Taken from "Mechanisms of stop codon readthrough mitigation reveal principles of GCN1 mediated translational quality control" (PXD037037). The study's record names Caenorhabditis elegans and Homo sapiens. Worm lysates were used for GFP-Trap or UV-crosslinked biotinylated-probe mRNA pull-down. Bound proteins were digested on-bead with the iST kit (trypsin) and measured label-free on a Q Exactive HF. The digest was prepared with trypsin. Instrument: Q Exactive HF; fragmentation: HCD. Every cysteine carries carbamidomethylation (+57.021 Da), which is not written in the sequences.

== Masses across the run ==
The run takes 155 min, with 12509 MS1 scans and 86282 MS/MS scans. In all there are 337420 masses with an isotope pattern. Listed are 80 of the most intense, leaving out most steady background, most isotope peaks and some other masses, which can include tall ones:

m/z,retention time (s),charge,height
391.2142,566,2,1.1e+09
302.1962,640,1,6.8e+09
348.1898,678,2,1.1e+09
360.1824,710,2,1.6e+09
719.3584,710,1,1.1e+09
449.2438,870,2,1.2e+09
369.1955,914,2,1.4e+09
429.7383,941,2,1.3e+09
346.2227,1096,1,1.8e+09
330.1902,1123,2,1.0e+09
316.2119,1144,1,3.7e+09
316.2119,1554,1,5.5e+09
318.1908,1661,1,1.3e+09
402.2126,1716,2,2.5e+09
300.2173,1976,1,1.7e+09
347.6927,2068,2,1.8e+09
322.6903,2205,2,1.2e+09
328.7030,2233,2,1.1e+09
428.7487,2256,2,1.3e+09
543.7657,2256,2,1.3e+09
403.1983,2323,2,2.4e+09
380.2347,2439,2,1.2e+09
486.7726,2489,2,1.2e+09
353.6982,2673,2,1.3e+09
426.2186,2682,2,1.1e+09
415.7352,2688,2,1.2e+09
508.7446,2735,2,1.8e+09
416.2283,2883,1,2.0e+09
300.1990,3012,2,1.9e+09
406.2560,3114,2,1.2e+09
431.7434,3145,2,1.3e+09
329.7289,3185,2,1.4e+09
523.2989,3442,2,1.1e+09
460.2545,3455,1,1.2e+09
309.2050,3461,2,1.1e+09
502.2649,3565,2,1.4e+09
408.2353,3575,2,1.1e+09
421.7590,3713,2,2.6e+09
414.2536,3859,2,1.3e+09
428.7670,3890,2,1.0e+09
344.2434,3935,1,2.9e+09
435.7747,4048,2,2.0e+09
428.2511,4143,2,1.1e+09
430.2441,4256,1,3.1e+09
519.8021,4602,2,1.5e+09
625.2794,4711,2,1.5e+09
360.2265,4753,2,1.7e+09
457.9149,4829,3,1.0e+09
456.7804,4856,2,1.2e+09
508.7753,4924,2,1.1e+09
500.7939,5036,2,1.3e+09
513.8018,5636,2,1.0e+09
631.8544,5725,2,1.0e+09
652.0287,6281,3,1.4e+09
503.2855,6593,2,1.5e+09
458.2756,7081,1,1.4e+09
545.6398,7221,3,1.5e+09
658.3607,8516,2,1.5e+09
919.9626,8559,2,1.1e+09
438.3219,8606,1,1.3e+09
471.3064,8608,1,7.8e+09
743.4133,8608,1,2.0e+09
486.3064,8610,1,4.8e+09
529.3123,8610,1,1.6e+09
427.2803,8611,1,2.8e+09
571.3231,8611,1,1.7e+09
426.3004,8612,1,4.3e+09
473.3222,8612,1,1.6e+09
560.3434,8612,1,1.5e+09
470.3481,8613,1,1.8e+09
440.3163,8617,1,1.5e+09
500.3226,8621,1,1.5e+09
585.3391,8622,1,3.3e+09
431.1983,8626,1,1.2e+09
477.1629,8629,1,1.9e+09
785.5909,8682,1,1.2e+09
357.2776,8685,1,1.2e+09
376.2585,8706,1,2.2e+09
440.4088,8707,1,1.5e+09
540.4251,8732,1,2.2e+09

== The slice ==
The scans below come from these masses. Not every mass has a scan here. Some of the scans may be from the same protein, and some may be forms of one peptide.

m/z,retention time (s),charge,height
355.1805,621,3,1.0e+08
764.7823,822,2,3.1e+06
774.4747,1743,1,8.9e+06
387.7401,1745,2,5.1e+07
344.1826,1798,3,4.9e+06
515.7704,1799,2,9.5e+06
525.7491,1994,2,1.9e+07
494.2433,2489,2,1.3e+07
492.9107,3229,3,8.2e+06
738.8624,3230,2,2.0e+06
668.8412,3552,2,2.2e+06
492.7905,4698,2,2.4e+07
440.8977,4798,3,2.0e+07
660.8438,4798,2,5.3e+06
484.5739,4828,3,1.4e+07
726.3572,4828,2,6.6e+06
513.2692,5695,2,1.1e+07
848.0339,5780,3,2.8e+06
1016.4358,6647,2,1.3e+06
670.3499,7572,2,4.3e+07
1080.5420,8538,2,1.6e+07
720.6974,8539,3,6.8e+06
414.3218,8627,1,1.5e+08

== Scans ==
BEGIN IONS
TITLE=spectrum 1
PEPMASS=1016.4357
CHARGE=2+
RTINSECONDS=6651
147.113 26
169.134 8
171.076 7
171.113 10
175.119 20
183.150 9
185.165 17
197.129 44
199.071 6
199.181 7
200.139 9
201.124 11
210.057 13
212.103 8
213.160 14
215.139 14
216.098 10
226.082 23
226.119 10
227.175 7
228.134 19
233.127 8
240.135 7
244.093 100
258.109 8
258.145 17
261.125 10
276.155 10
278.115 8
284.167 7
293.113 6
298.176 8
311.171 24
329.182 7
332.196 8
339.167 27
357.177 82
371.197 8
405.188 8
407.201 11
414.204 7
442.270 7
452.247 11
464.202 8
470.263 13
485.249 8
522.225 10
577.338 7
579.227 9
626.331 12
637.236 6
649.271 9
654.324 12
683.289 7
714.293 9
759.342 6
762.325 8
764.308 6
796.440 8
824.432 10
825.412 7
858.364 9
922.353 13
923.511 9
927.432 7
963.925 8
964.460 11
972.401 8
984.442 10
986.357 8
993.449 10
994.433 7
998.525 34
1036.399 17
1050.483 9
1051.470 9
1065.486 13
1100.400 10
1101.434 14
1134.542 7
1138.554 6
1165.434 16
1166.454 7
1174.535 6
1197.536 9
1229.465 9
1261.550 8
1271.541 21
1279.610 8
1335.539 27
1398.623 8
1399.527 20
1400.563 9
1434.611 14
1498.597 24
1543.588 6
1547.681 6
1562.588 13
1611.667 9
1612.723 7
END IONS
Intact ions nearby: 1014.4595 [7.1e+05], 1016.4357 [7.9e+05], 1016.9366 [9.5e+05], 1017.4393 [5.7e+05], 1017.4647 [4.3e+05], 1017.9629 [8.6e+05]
Matches: {"ENILYGLENGTDEDM[Oxidation]M[Oxidation]R": 0.99}
From: HAlF transporter (PGP related) (haf-7, Q9U275)
Peaks accounted for:
175.12: y1
986.36: y8
1100.40: y9
244.09: b2
357.18: b3
470.26: b4
922.35: y8-CH4SO
1036.40: y9-CH4SO
226.08: b2-H2O
339.17: b3-H2O
452.25: b4-H2O
216.10: a2
329.18: a3
442.27: a4
984.44: precursor-CH4SO++

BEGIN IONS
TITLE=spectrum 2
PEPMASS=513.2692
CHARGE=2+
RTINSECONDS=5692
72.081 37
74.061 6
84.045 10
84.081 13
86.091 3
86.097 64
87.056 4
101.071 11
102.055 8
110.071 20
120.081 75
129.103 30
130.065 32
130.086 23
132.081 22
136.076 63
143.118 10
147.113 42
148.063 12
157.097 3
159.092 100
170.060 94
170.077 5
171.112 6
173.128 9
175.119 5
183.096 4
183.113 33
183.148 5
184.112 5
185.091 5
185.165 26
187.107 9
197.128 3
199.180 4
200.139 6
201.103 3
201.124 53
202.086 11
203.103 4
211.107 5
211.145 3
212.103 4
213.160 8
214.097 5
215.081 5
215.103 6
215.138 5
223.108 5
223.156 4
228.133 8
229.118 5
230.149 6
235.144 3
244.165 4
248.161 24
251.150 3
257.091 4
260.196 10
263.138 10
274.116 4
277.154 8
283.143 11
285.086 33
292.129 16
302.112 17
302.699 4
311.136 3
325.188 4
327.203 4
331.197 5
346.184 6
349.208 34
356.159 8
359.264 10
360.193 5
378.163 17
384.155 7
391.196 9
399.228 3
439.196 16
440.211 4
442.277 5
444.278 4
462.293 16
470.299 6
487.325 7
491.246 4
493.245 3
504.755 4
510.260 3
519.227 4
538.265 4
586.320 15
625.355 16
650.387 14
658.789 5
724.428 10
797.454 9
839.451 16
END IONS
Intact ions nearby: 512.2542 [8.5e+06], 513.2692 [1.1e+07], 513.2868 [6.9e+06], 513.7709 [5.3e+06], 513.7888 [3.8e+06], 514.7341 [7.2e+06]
Matches: {"WDVYLTTK": 0.99}
From: Transmembrane 9 superfamily member (CELE_ZK858.6, B3WFW5)
Peaks accounted for:
147.11: y1
248.16: y2
349.21: y3
462.29: y4
625.36: y5
724.43: y6
839.45: y7
302.11: b2
129.10: y1-H2O
130.09: y1-NH3
230.15: y2-H2O
331.20: y3-H2O
444.28: y4-H2O
274.12: a2
504.76: precursor-NH3++
378.16: int(DVY)
72.08: imm(V)
74.06: imm(T)
84.08: imm(K-NH3)
86.10: imm(L/I)
136.08: imm(Y)
159.09: imm(W)

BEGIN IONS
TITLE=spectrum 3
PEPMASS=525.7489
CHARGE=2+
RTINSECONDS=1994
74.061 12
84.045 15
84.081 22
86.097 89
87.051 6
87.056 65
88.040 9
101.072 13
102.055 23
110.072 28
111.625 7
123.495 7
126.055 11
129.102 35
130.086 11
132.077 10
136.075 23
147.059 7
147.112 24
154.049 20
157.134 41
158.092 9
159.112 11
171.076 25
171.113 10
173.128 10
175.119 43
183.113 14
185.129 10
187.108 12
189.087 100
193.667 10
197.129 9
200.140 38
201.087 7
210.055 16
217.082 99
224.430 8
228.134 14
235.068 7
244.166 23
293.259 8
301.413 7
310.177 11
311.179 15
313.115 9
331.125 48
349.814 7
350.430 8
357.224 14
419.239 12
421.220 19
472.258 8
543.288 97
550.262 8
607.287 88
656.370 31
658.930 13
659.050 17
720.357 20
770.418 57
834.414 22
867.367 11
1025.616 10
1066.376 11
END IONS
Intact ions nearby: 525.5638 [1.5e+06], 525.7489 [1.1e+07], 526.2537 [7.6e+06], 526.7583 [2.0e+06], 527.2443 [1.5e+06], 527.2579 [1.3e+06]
Matches: {"SENLGEVM[Oxidation]R": 0.99}
From: Transmembrane 9 superfamily member (CELE_ZK858.6, B3WFW5)
Peaks accounted for:
175.12: y1
421.22: y3
550.26: y4
607.29: y5
834.41: y7
217.08: b2
331.13: b3
158.09: y1-NH3
357.22: y3-CH4SO
543.29: y5-CH4SO
656.37: y6-CH4SO
770.42: y7-CH4SO
313.12: b3-H2O
189.09: a2
84.05: imm(E-H2O)
86.10: imm(L/I)
87.06: imm(N)
102.06: imm(E)

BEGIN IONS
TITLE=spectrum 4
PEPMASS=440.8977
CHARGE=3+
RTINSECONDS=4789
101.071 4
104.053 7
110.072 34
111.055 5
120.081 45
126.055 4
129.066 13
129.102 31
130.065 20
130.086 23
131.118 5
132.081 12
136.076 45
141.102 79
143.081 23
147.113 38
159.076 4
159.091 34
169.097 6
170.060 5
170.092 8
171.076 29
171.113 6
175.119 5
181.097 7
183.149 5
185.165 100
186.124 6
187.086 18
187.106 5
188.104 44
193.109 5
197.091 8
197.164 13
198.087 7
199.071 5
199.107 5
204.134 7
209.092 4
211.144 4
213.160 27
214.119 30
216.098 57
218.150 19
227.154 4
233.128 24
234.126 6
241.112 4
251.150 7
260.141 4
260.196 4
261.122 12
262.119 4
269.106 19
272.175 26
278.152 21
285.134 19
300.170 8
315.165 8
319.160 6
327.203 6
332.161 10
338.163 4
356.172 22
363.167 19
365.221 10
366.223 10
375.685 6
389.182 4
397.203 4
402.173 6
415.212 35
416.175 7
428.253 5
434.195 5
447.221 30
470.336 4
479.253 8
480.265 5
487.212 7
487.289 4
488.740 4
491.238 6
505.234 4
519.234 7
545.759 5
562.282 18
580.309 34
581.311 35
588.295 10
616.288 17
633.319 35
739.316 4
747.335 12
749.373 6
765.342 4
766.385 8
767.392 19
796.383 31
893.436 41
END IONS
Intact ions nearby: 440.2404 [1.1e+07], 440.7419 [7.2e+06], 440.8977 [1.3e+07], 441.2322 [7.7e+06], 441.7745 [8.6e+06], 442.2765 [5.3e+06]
Matches: {"IVNTPYAFHMK": 0.99}
From: Transmembrane 9 superfamily member (CELE_ZK858.6, B3WFW5)
Peaks accounted for:
147.11: y1
278.15: y2
415.21: y3
562.28: y4
633.32: y5
796.38: y6
893.44: y7
447.22: y7++
213.16: b2
327.20: b3
428.25: b4
129.10: y1-H2O
130.09: y1-NH3
260.14: y2-H2O
397.20: y3-H2O
616.29: y5-NH3
488.74: y8-H2O++
545.76: y9-H2O++
185.17: a2
315.17: int(VNT)
332.16: int(PYA)
356.17: int(AFH)
416.18: int(FHM)
487.21: int(AFHM)
519.23: int(YAFH)
747.34: int(PYAFHM)
104.05: imm(M)
110.07: imm(H)
120.08: imm(F)
136.08: imm(Y)

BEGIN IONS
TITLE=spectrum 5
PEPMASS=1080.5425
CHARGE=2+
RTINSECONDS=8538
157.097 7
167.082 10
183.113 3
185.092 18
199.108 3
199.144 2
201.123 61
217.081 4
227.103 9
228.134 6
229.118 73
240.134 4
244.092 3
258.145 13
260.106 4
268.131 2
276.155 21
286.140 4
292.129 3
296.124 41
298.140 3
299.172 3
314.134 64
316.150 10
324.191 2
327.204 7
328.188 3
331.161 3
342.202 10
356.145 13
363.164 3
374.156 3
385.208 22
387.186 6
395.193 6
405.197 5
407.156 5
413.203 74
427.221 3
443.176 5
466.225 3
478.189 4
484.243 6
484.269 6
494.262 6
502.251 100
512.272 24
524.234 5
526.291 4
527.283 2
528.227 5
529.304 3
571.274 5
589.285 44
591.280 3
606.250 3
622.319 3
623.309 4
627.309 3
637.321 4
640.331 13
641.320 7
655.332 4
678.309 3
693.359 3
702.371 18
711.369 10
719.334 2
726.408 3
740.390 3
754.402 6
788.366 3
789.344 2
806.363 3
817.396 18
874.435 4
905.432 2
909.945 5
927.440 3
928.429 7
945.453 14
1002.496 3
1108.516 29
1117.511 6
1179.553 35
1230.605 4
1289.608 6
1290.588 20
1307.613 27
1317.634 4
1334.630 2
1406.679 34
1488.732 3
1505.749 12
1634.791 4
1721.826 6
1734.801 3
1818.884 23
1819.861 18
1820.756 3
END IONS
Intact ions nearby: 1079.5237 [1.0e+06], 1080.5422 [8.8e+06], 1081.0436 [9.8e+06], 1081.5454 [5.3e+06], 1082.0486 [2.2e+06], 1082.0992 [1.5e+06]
Matches: {"DLLPSEVVQAYQDLSPEEK": 0.99}
From: Fatty-acid and retinol-binding protein 1 (far-3, Q19478)
Peaks accounted for:
276.16: y2
405.20: y3
502.25: y4
589.29: y5
702.37: y6
817.40: y7
945.45: y8
1108.52: y9
1179.55: y10
1307.61: y11
1406.68: y12
1505.75: y13
1634.79: y14
1721.83: y15
1818.88: y16
909.95: y16++
229.12: b2
342.20: b3
526.29: b5
655.33: b6
754.40: b7
258.15: y2-H2O
387.19: y3-H2O
484.24: y4-H2O
571.27: y5-H2O
927.44: y8-H2O
928.43: y8-NH3
1289.61: y11-H2O
1290.59: y11-NH3
1488.73: y13-NH3
324.19: b3-H2O
637.32: b6-H2O
201.12: a2
726.41: a7
157.10: int(PS-CO)
167.08: int(PS-H2O)
185.09: int(PS)
199.11: int(PE-CO)
199.14: int(VV)
217.08: int(SE)
227.10: int(PE)
228.13: int(VQ)
244.09: int(QD)
292.13: int(YQ)
296.12: int(PSE-H2O)
298.14: int(SEV-H2O)
299.17: int(VQA)
314.13: int(PSE)
316.15: int(SEV)
327.20: int(VVQ)
328.19: int(EVV)
356.15: int(PEE)
363.16: int(QAY)
407.16: int(YQD)
413.20: int(PSEV)
427.22: int(LPSE)
443.18: int(SPEE)
512.27: int(PSEVV)
640.33: int(PSEVVQ)

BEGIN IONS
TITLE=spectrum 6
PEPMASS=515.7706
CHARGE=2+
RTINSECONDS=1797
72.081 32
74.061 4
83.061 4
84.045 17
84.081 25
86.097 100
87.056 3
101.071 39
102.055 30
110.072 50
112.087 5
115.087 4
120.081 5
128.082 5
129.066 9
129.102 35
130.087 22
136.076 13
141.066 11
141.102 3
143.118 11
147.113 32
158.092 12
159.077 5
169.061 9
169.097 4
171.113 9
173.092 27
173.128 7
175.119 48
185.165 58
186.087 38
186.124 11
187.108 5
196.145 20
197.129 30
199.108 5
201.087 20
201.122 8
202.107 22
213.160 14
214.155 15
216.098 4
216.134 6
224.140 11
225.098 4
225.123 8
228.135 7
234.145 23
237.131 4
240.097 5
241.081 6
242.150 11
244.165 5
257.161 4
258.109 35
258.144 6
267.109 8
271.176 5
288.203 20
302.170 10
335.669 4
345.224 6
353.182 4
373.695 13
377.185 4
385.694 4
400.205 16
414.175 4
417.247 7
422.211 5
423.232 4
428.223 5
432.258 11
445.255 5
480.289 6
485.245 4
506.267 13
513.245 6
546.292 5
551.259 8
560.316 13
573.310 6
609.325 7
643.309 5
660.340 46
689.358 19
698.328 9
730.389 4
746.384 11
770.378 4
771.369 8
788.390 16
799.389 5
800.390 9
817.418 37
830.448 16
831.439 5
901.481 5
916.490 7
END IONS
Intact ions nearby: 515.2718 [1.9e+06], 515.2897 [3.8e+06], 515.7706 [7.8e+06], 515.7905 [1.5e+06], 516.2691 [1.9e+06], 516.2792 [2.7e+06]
Matches: {"ANVHEFVSK": 0.99}
From: HAlF transporter (PGP related) (haf-7, Q9U275)
Peaks accounted for:
147.11: y1
234.15: y2
609.33: y5
746.38: y6
373.70: y6++
423.23: y7++
186.09: b2
422.21: b4
551.26: b5
698.33: b6
129.10: y1-H2O
130.09: y1-NH3
216.13: y2-H2O
169.06: b2-NH3
158.09: a2
257.16: a3
414.18: int(HEF)
513.25: int(VHEF)
72.08: imm(V)
84.05: imm(E-H2O)
84.08: imm(K-NH3)
87.06: imm(N)
102.06: imm(E)
110.07: imm(H)
120.08: imm(F)

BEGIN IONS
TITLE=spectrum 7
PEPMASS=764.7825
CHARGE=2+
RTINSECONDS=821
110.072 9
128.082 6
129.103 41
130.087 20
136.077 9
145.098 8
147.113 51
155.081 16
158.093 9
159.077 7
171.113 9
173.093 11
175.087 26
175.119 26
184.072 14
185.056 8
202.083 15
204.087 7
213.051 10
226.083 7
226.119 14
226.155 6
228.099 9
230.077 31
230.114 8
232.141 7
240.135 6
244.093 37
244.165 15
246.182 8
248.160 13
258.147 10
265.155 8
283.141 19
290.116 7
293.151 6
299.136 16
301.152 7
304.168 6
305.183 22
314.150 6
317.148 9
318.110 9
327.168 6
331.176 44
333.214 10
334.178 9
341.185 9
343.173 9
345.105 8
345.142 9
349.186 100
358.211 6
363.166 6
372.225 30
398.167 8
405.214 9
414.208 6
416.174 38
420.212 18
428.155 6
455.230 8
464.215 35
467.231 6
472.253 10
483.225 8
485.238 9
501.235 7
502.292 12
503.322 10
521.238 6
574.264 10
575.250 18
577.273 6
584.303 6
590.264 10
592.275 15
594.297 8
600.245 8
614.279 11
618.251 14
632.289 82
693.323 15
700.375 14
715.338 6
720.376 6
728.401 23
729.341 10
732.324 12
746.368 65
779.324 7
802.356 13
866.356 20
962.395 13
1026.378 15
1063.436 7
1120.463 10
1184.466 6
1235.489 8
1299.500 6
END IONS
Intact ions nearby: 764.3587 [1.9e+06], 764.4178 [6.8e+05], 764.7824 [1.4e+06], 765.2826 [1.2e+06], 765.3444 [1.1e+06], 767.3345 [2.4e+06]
Matches: {"NDDGTCSM[Oxidation]PDDGTK": 0.99}
From: Transmembrane 9 superfamily member (CELE_ZK858.6, B3WFW5)
Peaks accounted for:
147.11: y1
248.16: y2
305.18: y3
420.21: y4
632.29: y6
779.32: y7
866.36: y8
1026.38: y9
1184.47: y11
230.08: b2
345.11: b3
129.10: y1-H2O
130.09: y1-NH3
614.28: y6-H2O
802.36: y8-CH4SO
962.40: y9-CH4SO
1063.44: y10-CH4SO
1120.46: y11-CH4SO
1235.49: y12-CH4SO
213.05: b2-NH3
202.08: a2

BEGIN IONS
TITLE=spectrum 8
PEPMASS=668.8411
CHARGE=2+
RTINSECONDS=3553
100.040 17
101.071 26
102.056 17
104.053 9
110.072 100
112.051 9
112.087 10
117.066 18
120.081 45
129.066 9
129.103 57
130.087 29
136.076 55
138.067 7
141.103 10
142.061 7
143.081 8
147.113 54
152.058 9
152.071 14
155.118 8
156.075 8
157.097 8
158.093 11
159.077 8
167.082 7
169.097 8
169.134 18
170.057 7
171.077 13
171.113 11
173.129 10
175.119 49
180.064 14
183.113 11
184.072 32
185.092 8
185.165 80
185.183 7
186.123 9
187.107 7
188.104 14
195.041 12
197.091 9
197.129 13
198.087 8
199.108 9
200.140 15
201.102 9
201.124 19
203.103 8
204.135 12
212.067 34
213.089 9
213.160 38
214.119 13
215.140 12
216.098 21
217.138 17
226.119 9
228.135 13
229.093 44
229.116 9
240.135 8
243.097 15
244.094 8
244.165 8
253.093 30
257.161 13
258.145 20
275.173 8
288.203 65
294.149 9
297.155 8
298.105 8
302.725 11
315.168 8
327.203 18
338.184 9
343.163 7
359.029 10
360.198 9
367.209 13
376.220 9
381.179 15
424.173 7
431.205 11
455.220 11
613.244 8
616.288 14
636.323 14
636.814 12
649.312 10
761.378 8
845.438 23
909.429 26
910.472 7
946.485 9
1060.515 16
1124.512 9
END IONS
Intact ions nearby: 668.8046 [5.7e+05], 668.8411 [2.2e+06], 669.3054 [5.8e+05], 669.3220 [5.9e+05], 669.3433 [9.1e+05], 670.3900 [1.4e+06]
Relative to scan 4, the neutral mass is about 16.00 Da heavier. Shared peaks include that scan's b2, b3 and y1. Moved by the same mass, divided by the ion's charge: that scan's y2 to 294.15, y3 to 431.21, y5 to 649.31, y7 to 909.43, y7++ to 455.22.
Matches: {"IVNTPYAFHM[Oxidation]K": 0.99}
From: Transmembrane 9 superfamily member (CELE_ZK858.6, B3WFW5)
Peaks accounted for:
147.11: y1
294.15: y2
431.21: y3
649.31: y5
909.43: y7
455.22: y7++
1124.51: y9
213.16: b2
327.20: b3
129.10: y1-H2O
130.09: y1-NH3
367.21: y3-CH4SO
1060.52: y9-CH4SO
185.17: a2
297.16: int(VNT-H2O)
315.17: int(VNT)
616.29: int(PYAFH)
104.05: imm(M)
110.07: imm(H)
120.08: imm(F)
136.08: imm(Y)

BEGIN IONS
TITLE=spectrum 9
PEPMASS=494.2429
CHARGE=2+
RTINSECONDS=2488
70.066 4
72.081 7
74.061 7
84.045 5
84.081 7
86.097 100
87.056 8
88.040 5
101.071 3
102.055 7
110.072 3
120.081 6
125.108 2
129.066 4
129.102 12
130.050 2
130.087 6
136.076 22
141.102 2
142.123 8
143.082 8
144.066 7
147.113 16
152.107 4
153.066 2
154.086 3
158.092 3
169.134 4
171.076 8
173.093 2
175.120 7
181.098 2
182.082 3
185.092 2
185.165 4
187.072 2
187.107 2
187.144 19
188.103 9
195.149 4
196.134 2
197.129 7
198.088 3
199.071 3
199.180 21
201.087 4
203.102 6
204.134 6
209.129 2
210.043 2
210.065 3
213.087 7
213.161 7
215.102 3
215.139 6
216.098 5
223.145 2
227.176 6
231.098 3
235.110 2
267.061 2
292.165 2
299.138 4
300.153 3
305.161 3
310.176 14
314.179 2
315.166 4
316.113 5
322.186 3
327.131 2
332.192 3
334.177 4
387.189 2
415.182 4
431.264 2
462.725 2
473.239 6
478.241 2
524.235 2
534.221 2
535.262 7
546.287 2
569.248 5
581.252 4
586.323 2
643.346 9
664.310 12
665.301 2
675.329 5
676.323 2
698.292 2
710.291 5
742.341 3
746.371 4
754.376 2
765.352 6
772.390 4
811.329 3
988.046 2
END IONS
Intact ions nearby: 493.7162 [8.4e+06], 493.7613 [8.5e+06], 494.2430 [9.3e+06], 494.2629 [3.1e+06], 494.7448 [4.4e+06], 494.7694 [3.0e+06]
Matches: {"NTEGLYYK": 0.98}
From: HAlF transporter (PGP related) (haf-7, Q9U275)
Peaks accounted for:
147.11: y1
310.18: y2
473.24: y3
586.32: y4
643.35: y5
772.39: y6
216.10: b2
129.10: y1-H2O
130.09: y1-NH3
292.17: y2-H2O
754.38: y6-H2O
198.09: b2-H2O
199.07: b2-NH3
327.13: b3-H2O
87.06: a1
188.10: a2
300.15: int(EGL)
334.18: int(GLY)
74.06: imm(T)
84.05: imm(E-H2O)
84.08: imm(K-NH3)
86.10: imm(L/I)
102.06: imm(E)
136.08: imm(Y)

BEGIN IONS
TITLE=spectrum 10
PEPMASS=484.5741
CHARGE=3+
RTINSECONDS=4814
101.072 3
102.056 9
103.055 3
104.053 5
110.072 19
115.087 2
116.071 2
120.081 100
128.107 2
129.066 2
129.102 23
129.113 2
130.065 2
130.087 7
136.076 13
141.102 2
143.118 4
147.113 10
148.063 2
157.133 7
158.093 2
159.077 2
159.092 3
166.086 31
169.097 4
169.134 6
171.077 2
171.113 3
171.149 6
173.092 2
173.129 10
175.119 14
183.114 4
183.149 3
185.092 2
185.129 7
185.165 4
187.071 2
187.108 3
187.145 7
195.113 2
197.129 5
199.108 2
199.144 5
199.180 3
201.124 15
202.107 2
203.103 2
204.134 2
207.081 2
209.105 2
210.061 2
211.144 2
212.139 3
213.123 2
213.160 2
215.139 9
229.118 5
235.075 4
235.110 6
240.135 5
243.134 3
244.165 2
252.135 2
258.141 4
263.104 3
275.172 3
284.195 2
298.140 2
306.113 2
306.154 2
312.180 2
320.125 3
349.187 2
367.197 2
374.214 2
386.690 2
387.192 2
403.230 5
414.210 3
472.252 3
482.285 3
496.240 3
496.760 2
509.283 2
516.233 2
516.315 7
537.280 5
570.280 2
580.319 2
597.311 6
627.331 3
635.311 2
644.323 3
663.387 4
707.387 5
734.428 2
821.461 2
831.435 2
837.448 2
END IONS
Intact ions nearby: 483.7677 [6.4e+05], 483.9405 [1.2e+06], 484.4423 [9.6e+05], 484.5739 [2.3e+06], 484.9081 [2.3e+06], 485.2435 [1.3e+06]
Matches: {"KEEEKPPATEFF": 0.95}
From: HAlF transporter (PGP related) (haf-7, Q9U275)
Peaks accounted for:
166.09: y1
258.14: b2
387.19: b3
516.23: b4
644.32: b5
570.28: b10++
240.14: b2-H2O
185.09: b3-H2O++
496.76: b9-H2O++
635.31: b11-NH3++
367.20: int(PPAT)
496.24: int(PPATE)
102.06: imm(E)
120.08: imm(F)

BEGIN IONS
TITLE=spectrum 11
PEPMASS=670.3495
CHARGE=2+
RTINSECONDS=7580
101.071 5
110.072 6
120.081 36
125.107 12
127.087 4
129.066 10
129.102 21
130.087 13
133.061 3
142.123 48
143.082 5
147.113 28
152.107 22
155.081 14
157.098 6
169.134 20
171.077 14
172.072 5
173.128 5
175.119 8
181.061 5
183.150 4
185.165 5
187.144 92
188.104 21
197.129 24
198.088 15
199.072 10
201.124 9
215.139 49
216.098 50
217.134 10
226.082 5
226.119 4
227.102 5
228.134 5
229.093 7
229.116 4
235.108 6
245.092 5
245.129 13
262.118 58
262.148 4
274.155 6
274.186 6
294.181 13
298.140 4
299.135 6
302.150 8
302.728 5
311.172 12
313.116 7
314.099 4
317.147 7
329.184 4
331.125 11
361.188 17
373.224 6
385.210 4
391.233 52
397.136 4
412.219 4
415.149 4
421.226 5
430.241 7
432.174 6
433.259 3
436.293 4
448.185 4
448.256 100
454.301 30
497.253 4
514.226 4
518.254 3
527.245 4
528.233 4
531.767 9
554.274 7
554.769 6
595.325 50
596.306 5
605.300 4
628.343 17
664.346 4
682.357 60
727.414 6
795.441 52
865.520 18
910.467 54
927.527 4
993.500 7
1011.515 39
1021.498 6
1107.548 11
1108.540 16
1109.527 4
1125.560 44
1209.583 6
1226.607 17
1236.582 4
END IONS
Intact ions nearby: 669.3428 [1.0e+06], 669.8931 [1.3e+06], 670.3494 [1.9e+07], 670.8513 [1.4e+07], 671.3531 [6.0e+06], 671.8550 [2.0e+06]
Matches: {"QSLESIKEMFK": 0.55, "QLSESIKEMFK": 0.20}
The peaks leave doubt about the order of one residue pair.
Peaks accounted for, taking the likeliest candidate:
147.11: y1
294.18: y2
554.27: y4
682.36: y5
795.44: y6
1011.52: y8
216.10: b2
329.18: b3
129.10: y1-H2O
130.09: y1-NH3
664.35: y5-H2O
993.50: y8-H2O
497.25: y8-H2O++
198.09: b2-H2O
199.07: b2-NH3
311.17: b3-H2O
527.25: b5-H2O
528.23: b5-NH3
385.21: b7-NH3++
101.07: a1
188.10: a2
120.08: imm(F)

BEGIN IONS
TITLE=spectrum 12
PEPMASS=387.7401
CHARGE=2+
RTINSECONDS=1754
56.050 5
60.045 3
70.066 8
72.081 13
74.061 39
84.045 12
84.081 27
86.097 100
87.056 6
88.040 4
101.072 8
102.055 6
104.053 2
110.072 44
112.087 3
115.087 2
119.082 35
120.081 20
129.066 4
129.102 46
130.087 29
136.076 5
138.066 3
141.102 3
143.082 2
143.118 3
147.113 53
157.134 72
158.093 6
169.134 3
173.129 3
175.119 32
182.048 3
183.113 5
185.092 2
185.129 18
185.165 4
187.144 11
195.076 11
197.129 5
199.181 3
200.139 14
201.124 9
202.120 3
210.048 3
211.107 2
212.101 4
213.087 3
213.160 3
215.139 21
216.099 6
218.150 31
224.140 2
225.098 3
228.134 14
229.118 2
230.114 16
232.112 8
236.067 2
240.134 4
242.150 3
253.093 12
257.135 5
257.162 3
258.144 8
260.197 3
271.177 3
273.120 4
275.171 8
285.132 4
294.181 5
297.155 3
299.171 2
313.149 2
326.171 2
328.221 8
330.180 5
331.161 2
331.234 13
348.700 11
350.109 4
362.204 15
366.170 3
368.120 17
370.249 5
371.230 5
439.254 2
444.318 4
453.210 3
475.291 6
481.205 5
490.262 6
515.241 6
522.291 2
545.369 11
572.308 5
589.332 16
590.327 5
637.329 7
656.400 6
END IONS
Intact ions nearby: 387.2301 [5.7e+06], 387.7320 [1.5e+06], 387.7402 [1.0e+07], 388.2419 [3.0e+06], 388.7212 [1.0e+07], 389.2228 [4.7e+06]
Matches: {"TQTLIAK": 0.98}
From: Fatty-acid and retinol-binding protein 1 (far-3, Q19478)
Peaks accounted for:
147.11: y1
218.15: y2
331.23: y3
444.32: y4
545.37: y5
230.11: b2
331.16: b3
129.10: y1-H2O
130.09: y1-NH3
200.14: y2-H2O
201.12: y2-NH3
656.40: y6-NH3
212.10: b2-H2O
213.09: b2-NH3
313.15: b3-H2O
74.06: a1
202.12: a2
328.22: int(TLI)
84.05: imm(Q-NH3)
84.08: imm(K-NH3)
86.10: imm(L/I)
101.07: imm(Q)

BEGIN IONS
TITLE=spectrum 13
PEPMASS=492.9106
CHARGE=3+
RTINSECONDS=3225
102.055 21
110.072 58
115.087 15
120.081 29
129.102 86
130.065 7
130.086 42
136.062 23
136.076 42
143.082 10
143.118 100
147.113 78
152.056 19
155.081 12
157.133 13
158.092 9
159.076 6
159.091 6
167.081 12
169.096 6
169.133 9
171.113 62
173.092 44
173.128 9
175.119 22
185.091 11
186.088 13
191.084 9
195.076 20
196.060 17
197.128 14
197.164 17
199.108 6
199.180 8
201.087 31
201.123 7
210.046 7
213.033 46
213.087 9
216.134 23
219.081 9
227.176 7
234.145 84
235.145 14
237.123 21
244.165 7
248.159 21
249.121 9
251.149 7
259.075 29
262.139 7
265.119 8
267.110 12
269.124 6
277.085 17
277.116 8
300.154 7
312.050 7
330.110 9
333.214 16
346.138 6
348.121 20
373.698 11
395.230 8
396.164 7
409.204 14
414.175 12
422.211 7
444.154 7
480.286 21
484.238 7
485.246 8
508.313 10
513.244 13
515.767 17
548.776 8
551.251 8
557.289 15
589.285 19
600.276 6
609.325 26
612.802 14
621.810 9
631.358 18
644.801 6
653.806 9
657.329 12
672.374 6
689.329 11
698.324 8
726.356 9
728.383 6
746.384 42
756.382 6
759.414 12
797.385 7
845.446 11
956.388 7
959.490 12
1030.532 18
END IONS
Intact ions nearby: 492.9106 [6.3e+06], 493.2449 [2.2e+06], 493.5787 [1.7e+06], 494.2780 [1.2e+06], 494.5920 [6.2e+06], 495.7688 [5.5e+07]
Compared with scan 6, the neutral mass is about 446.18 Da heavier. Recurring here: that scan's y1, y2, y5, y6 and y6++.
Matches: {"VAEM[Oxidation]ANVHEFVSK": 0.99}
From: HAlF transporter (PGP related) (haf-7, Q9U275)
Peaks accounted for:
147.11: y1
234.15: y2
333.21: y3
480.29: y4
609.33: y5
746.38: y6
373.70: y6++
845.45: y7
959.49: y8
1030.53: y9
515.77: y9++
589.29: y10++
653.81: y11++
689.33: y12++
171.11: b2
300.15: b3
129.10: y1-H2O
130.09: y1-NH3
216.13: y2-H2O
728.38: y6-H2O
557.29: y10-CH4SO++
621.81: y11-CH4SO++
644.80: y11-H2O++
657.33: y12-CH4SO++
143.12: a2
158.09: int(AN-CO)
173.09: int(AE-CO)
186.09: int(AN)
191.08: int(M[Oxidation]A-CO)
201.09: int(AE)
219.08: int(M[Oxidation]A)
249.12: int(EF-CO)
259.08: int(EM[Oxidation]-H2O)
267.11: int(HE)
277.09: int(EM[Oxidation])
277.12: int(EF)
330.11: int(AEM[Oxidation]-H2O)
348.12: int(AEM[Oxidation])
396.16: int(HEF-H2O)
414.18: int(HEF)
513.24: int(VHEF)
102.06: imm(E)
110.07: imm(H)
120.08: imm(F)

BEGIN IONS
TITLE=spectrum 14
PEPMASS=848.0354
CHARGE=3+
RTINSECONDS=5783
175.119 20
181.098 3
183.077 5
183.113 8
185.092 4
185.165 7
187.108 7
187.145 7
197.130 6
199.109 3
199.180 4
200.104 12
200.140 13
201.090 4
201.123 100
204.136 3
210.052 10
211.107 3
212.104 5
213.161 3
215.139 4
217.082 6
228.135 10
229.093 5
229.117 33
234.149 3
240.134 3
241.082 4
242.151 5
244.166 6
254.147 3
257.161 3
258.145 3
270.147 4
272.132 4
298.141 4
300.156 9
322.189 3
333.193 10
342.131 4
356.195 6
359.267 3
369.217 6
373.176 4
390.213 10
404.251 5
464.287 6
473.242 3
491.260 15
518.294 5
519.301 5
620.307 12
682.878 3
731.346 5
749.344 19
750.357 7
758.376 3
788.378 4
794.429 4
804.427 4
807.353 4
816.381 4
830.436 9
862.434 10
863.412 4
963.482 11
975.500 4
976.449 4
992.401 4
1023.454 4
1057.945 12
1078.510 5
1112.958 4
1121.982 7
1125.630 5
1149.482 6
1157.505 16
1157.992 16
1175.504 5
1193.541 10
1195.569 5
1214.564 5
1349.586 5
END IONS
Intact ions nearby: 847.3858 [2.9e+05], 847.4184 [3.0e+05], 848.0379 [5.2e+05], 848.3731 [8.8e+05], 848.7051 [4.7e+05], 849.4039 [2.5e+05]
Matches: {"DIAQYNRDDEEDDTLEETGWK": 0.99}
From: Transmembrane 9 superfamily member (CELE_ZK858.6, B3WFW5)
Peaks accounted for:
333.19: y2
390.21: y3
491.26: y4
620.31: y5
749.34: y6
862.43: y7
963.48: y8
1078.51: y9
1193.54: y10
1057.95: y17++
1121.98: y18++
1157.51: y19++
229.12: b2
300.16: b3
976.45: b8
1349.59: b11
473.24: y4-H2O
731.35: y6-H2O
1175.50: y10-H2O
1112.96: y18-H2O++
211.11: b2-H2O
201.12: a2
187.15: int(TL-CO)
197.13: int(TL-H2O)
200.10: int(AQ)
215.14: int(TL)
217.08: int(DT)

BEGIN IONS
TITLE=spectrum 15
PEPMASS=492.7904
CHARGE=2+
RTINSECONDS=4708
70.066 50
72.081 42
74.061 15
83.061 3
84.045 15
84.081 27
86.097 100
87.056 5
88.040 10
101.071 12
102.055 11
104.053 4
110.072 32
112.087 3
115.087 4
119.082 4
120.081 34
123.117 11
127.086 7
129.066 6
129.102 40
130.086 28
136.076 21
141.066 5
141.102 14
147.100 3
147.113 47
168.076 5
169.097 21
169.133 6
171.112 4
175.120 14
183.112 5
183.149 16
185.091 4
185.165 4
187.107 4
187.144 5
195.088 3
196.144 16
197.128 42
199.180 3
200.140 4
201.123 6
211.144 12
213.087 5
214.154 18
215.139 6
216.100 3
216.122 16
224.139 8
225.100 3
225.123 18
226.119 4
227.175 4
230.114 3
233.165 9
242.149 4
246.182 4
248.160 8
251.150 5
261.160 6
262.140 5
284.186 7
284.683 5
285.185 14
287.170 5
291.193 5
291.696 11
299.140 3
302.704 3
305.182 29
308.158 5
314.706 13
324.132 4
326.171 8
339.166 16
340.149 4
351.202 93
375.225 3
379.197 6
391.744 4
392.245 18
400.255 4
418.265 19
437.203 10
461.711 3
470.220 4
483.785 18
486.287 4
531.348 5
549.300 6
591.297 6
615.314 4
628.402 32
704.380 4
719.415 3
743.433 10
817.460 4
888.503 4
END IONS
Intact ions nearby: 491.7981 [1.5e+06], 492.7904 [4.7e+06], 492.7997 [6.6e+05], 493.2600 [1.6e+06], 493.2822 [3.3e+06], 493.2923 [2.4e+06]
Matches: {"QLDPLIGTK": 0.99}
From: HAlF transporter (PGP related) (haf-7, Q9U275)
Peaks accounted for:
147.11: y1
248.16: y2
305.18: y3
418.27: y4
531.35: y5
628.40: y6
314.71: y6++
743.43: y7
242.15: b2
129.10: y1-H2O
130.09: y1-NH3
287.17: y3-H2O
400.26: y4-H2O
201.12: y4-NH3++
224.14: b2-H2O
225.12: b2-NH3
339.17: b3-H2O
340.15: b3-NH3
437.20: b4-NH3
549.30: b5-H2O
719.42: b7-H2O
101.07: a1
214.15: a2
483.79: precursor-H2O++
326.17: int(LDP)
70.07: imm(P)
74.06: imm(T)
84.05: imm(Q-NH3)
84.08: imm(K-NH3)
86.10: imm(L/I)
88.04: imm(D)

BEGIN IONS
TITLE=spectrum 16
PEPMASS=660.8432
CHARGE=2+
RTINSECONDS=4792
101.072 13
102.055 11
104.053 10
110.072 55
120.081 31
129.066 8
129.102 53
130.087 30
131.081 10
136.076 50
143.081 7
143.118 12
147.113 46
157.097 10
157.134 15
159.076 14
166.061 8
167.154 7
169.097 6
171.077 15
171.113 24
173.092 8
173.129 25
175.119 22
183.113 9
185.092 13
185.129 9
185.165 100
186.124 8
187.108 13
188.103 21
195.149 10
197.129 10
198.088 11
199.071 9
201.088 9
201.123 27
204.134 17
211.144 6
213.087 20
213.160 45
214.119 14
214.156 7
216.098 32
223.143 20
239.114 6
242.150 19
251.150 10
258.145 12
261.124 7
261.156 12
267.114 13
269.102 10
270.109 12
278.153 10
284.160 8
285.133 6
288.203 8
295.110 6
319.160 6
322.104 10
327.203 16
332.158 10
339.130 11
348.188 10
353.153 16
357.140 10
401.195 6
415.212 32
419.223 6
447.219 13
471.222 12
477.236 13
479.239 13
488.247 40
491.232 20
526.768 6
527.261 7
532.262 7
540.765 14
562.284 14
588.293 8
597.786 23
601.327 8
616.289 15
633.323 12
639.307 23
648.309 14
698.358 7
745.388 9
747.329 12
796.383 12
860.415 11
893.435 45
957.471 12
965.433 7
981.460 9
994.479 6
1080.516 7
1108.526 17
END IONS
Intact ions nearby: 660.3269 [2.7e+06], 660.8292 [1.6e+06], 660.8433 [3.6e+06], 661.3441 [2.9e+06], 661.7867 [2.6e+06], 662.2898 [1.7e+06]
Same neutral mass as scan 4, at another charge and at about the same time. Shared peaks include scan 4's y1, y2, y3, y4, y5, y6, y7 and y7++.
Matches: {"IVNTPYAFHMK": 0.99}
From: Transmembrane 9 superfamily member (CELE_ZK858.6, B3WFW5)
Peaks accounted for:
147.11: y1
278.15: y2
415.21: y3
562.28: y4
633.32: y5
796.38: y6
893.44: y7
447.22: y7++
994.48: y8
1108.53: y9
213.16: b2
327.20: b3
129.10: y1-H2O
130.09: y1-NH3
261.12: y2-NH3
616.29: y5-NH3
195.15: b2-H2O
185.17: a2
332.16: int(PYA)
747.33: int(PYAFHM)
104.05: imm(M)
110.07: imm(H)
120.08: imm(F)
136.08: imm(Y)

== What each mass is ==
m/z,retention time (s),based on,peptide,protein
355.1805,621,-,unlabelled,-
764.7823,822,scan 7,NDDGTCSM[Oxidation]PDDGTK,Transmembrane 9 superfamily member (B3WFW5)
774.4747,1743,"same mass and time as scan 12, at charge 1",TQTLIAK,far-3
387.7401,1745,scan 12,TQTLIAK,far-3
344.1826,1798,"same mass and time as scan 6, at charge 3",ANVHEFVSK,haf-7
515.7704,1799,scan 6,ANVHEFVSK,haf-7
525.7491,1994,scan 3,SENLGEVM[Oxidation]R,Transmembrane 9 superfamily member (B3WFW5)
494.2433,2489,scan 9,NTEGLYYK,haf-7
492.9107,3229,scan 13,VAEM[Oxidation]ANVHEFVSK,haf-7
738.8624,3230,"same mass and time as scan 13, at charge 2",VAEM[Oxidation]ANVHEFVSK,haf-7
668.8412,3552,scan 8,IVNTPYAFHM[Oxidation]K,Transmembrane 9 superfamily member (B3WFW5)
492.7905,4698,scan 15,QLDPLIGTK,haf-7
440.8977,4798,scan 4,IVNTPYAFHMK,Transmembrane 9 superfamily member (B3WFW5)
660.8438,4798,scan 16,IVNTPYAFHMK,Transmembrane 9 superfamily member (B3WFW5)
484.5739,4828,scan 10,KEEEKPPATEFF,haf-7
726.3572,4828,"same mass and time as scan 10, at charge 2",KEEEKPPATEFF,haf-7
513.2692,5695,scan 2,WDVYLTTK,Transmembrane 9 superfamily member (B3WFW5)
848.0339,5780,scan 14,DIAQYNRDDEEDDTLEETGWK,Transmembrane 9 superfamily member (B3WFW5)
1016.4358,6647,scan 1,ENILYGLENGTDEDM[Oxidation]M[Oxidation]R,haf-7
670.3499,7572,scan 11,QSLESIKEMFK (uncertain),-
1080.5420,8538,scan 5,DLLPSEVVQAYQDLSPEEK,far-3
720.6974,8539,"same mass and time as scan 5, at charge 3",DLLPSEVVQAYQDLSPEEK,far-3
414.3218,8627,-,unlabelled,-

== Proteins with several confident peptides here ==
- Scans 1, 6, 9, 10, 13 and 15: 6 peptides of HAlF transporter (PGP related) (haf-7, Q9U275). These scans cover residues 643-672, 775-782 and 787-807 of its 807 residues.
- Scans 2, 3, 4, 7, 8, 14 and 16: 5 peptides of Transmembrane 9 superfamily member (CELE_ZK858.6, B3WFW5). These scans cover residues 110-118, 122-132, 238-251, 281-288 and 322-342 of its 656 residues.
- Scans 5 and 12: 2 peptides of Fatty-acid and retinol-binding protein 1 (far-3, Q19478). These scans cover residues 38-56 and 175-181 of its 189 residues.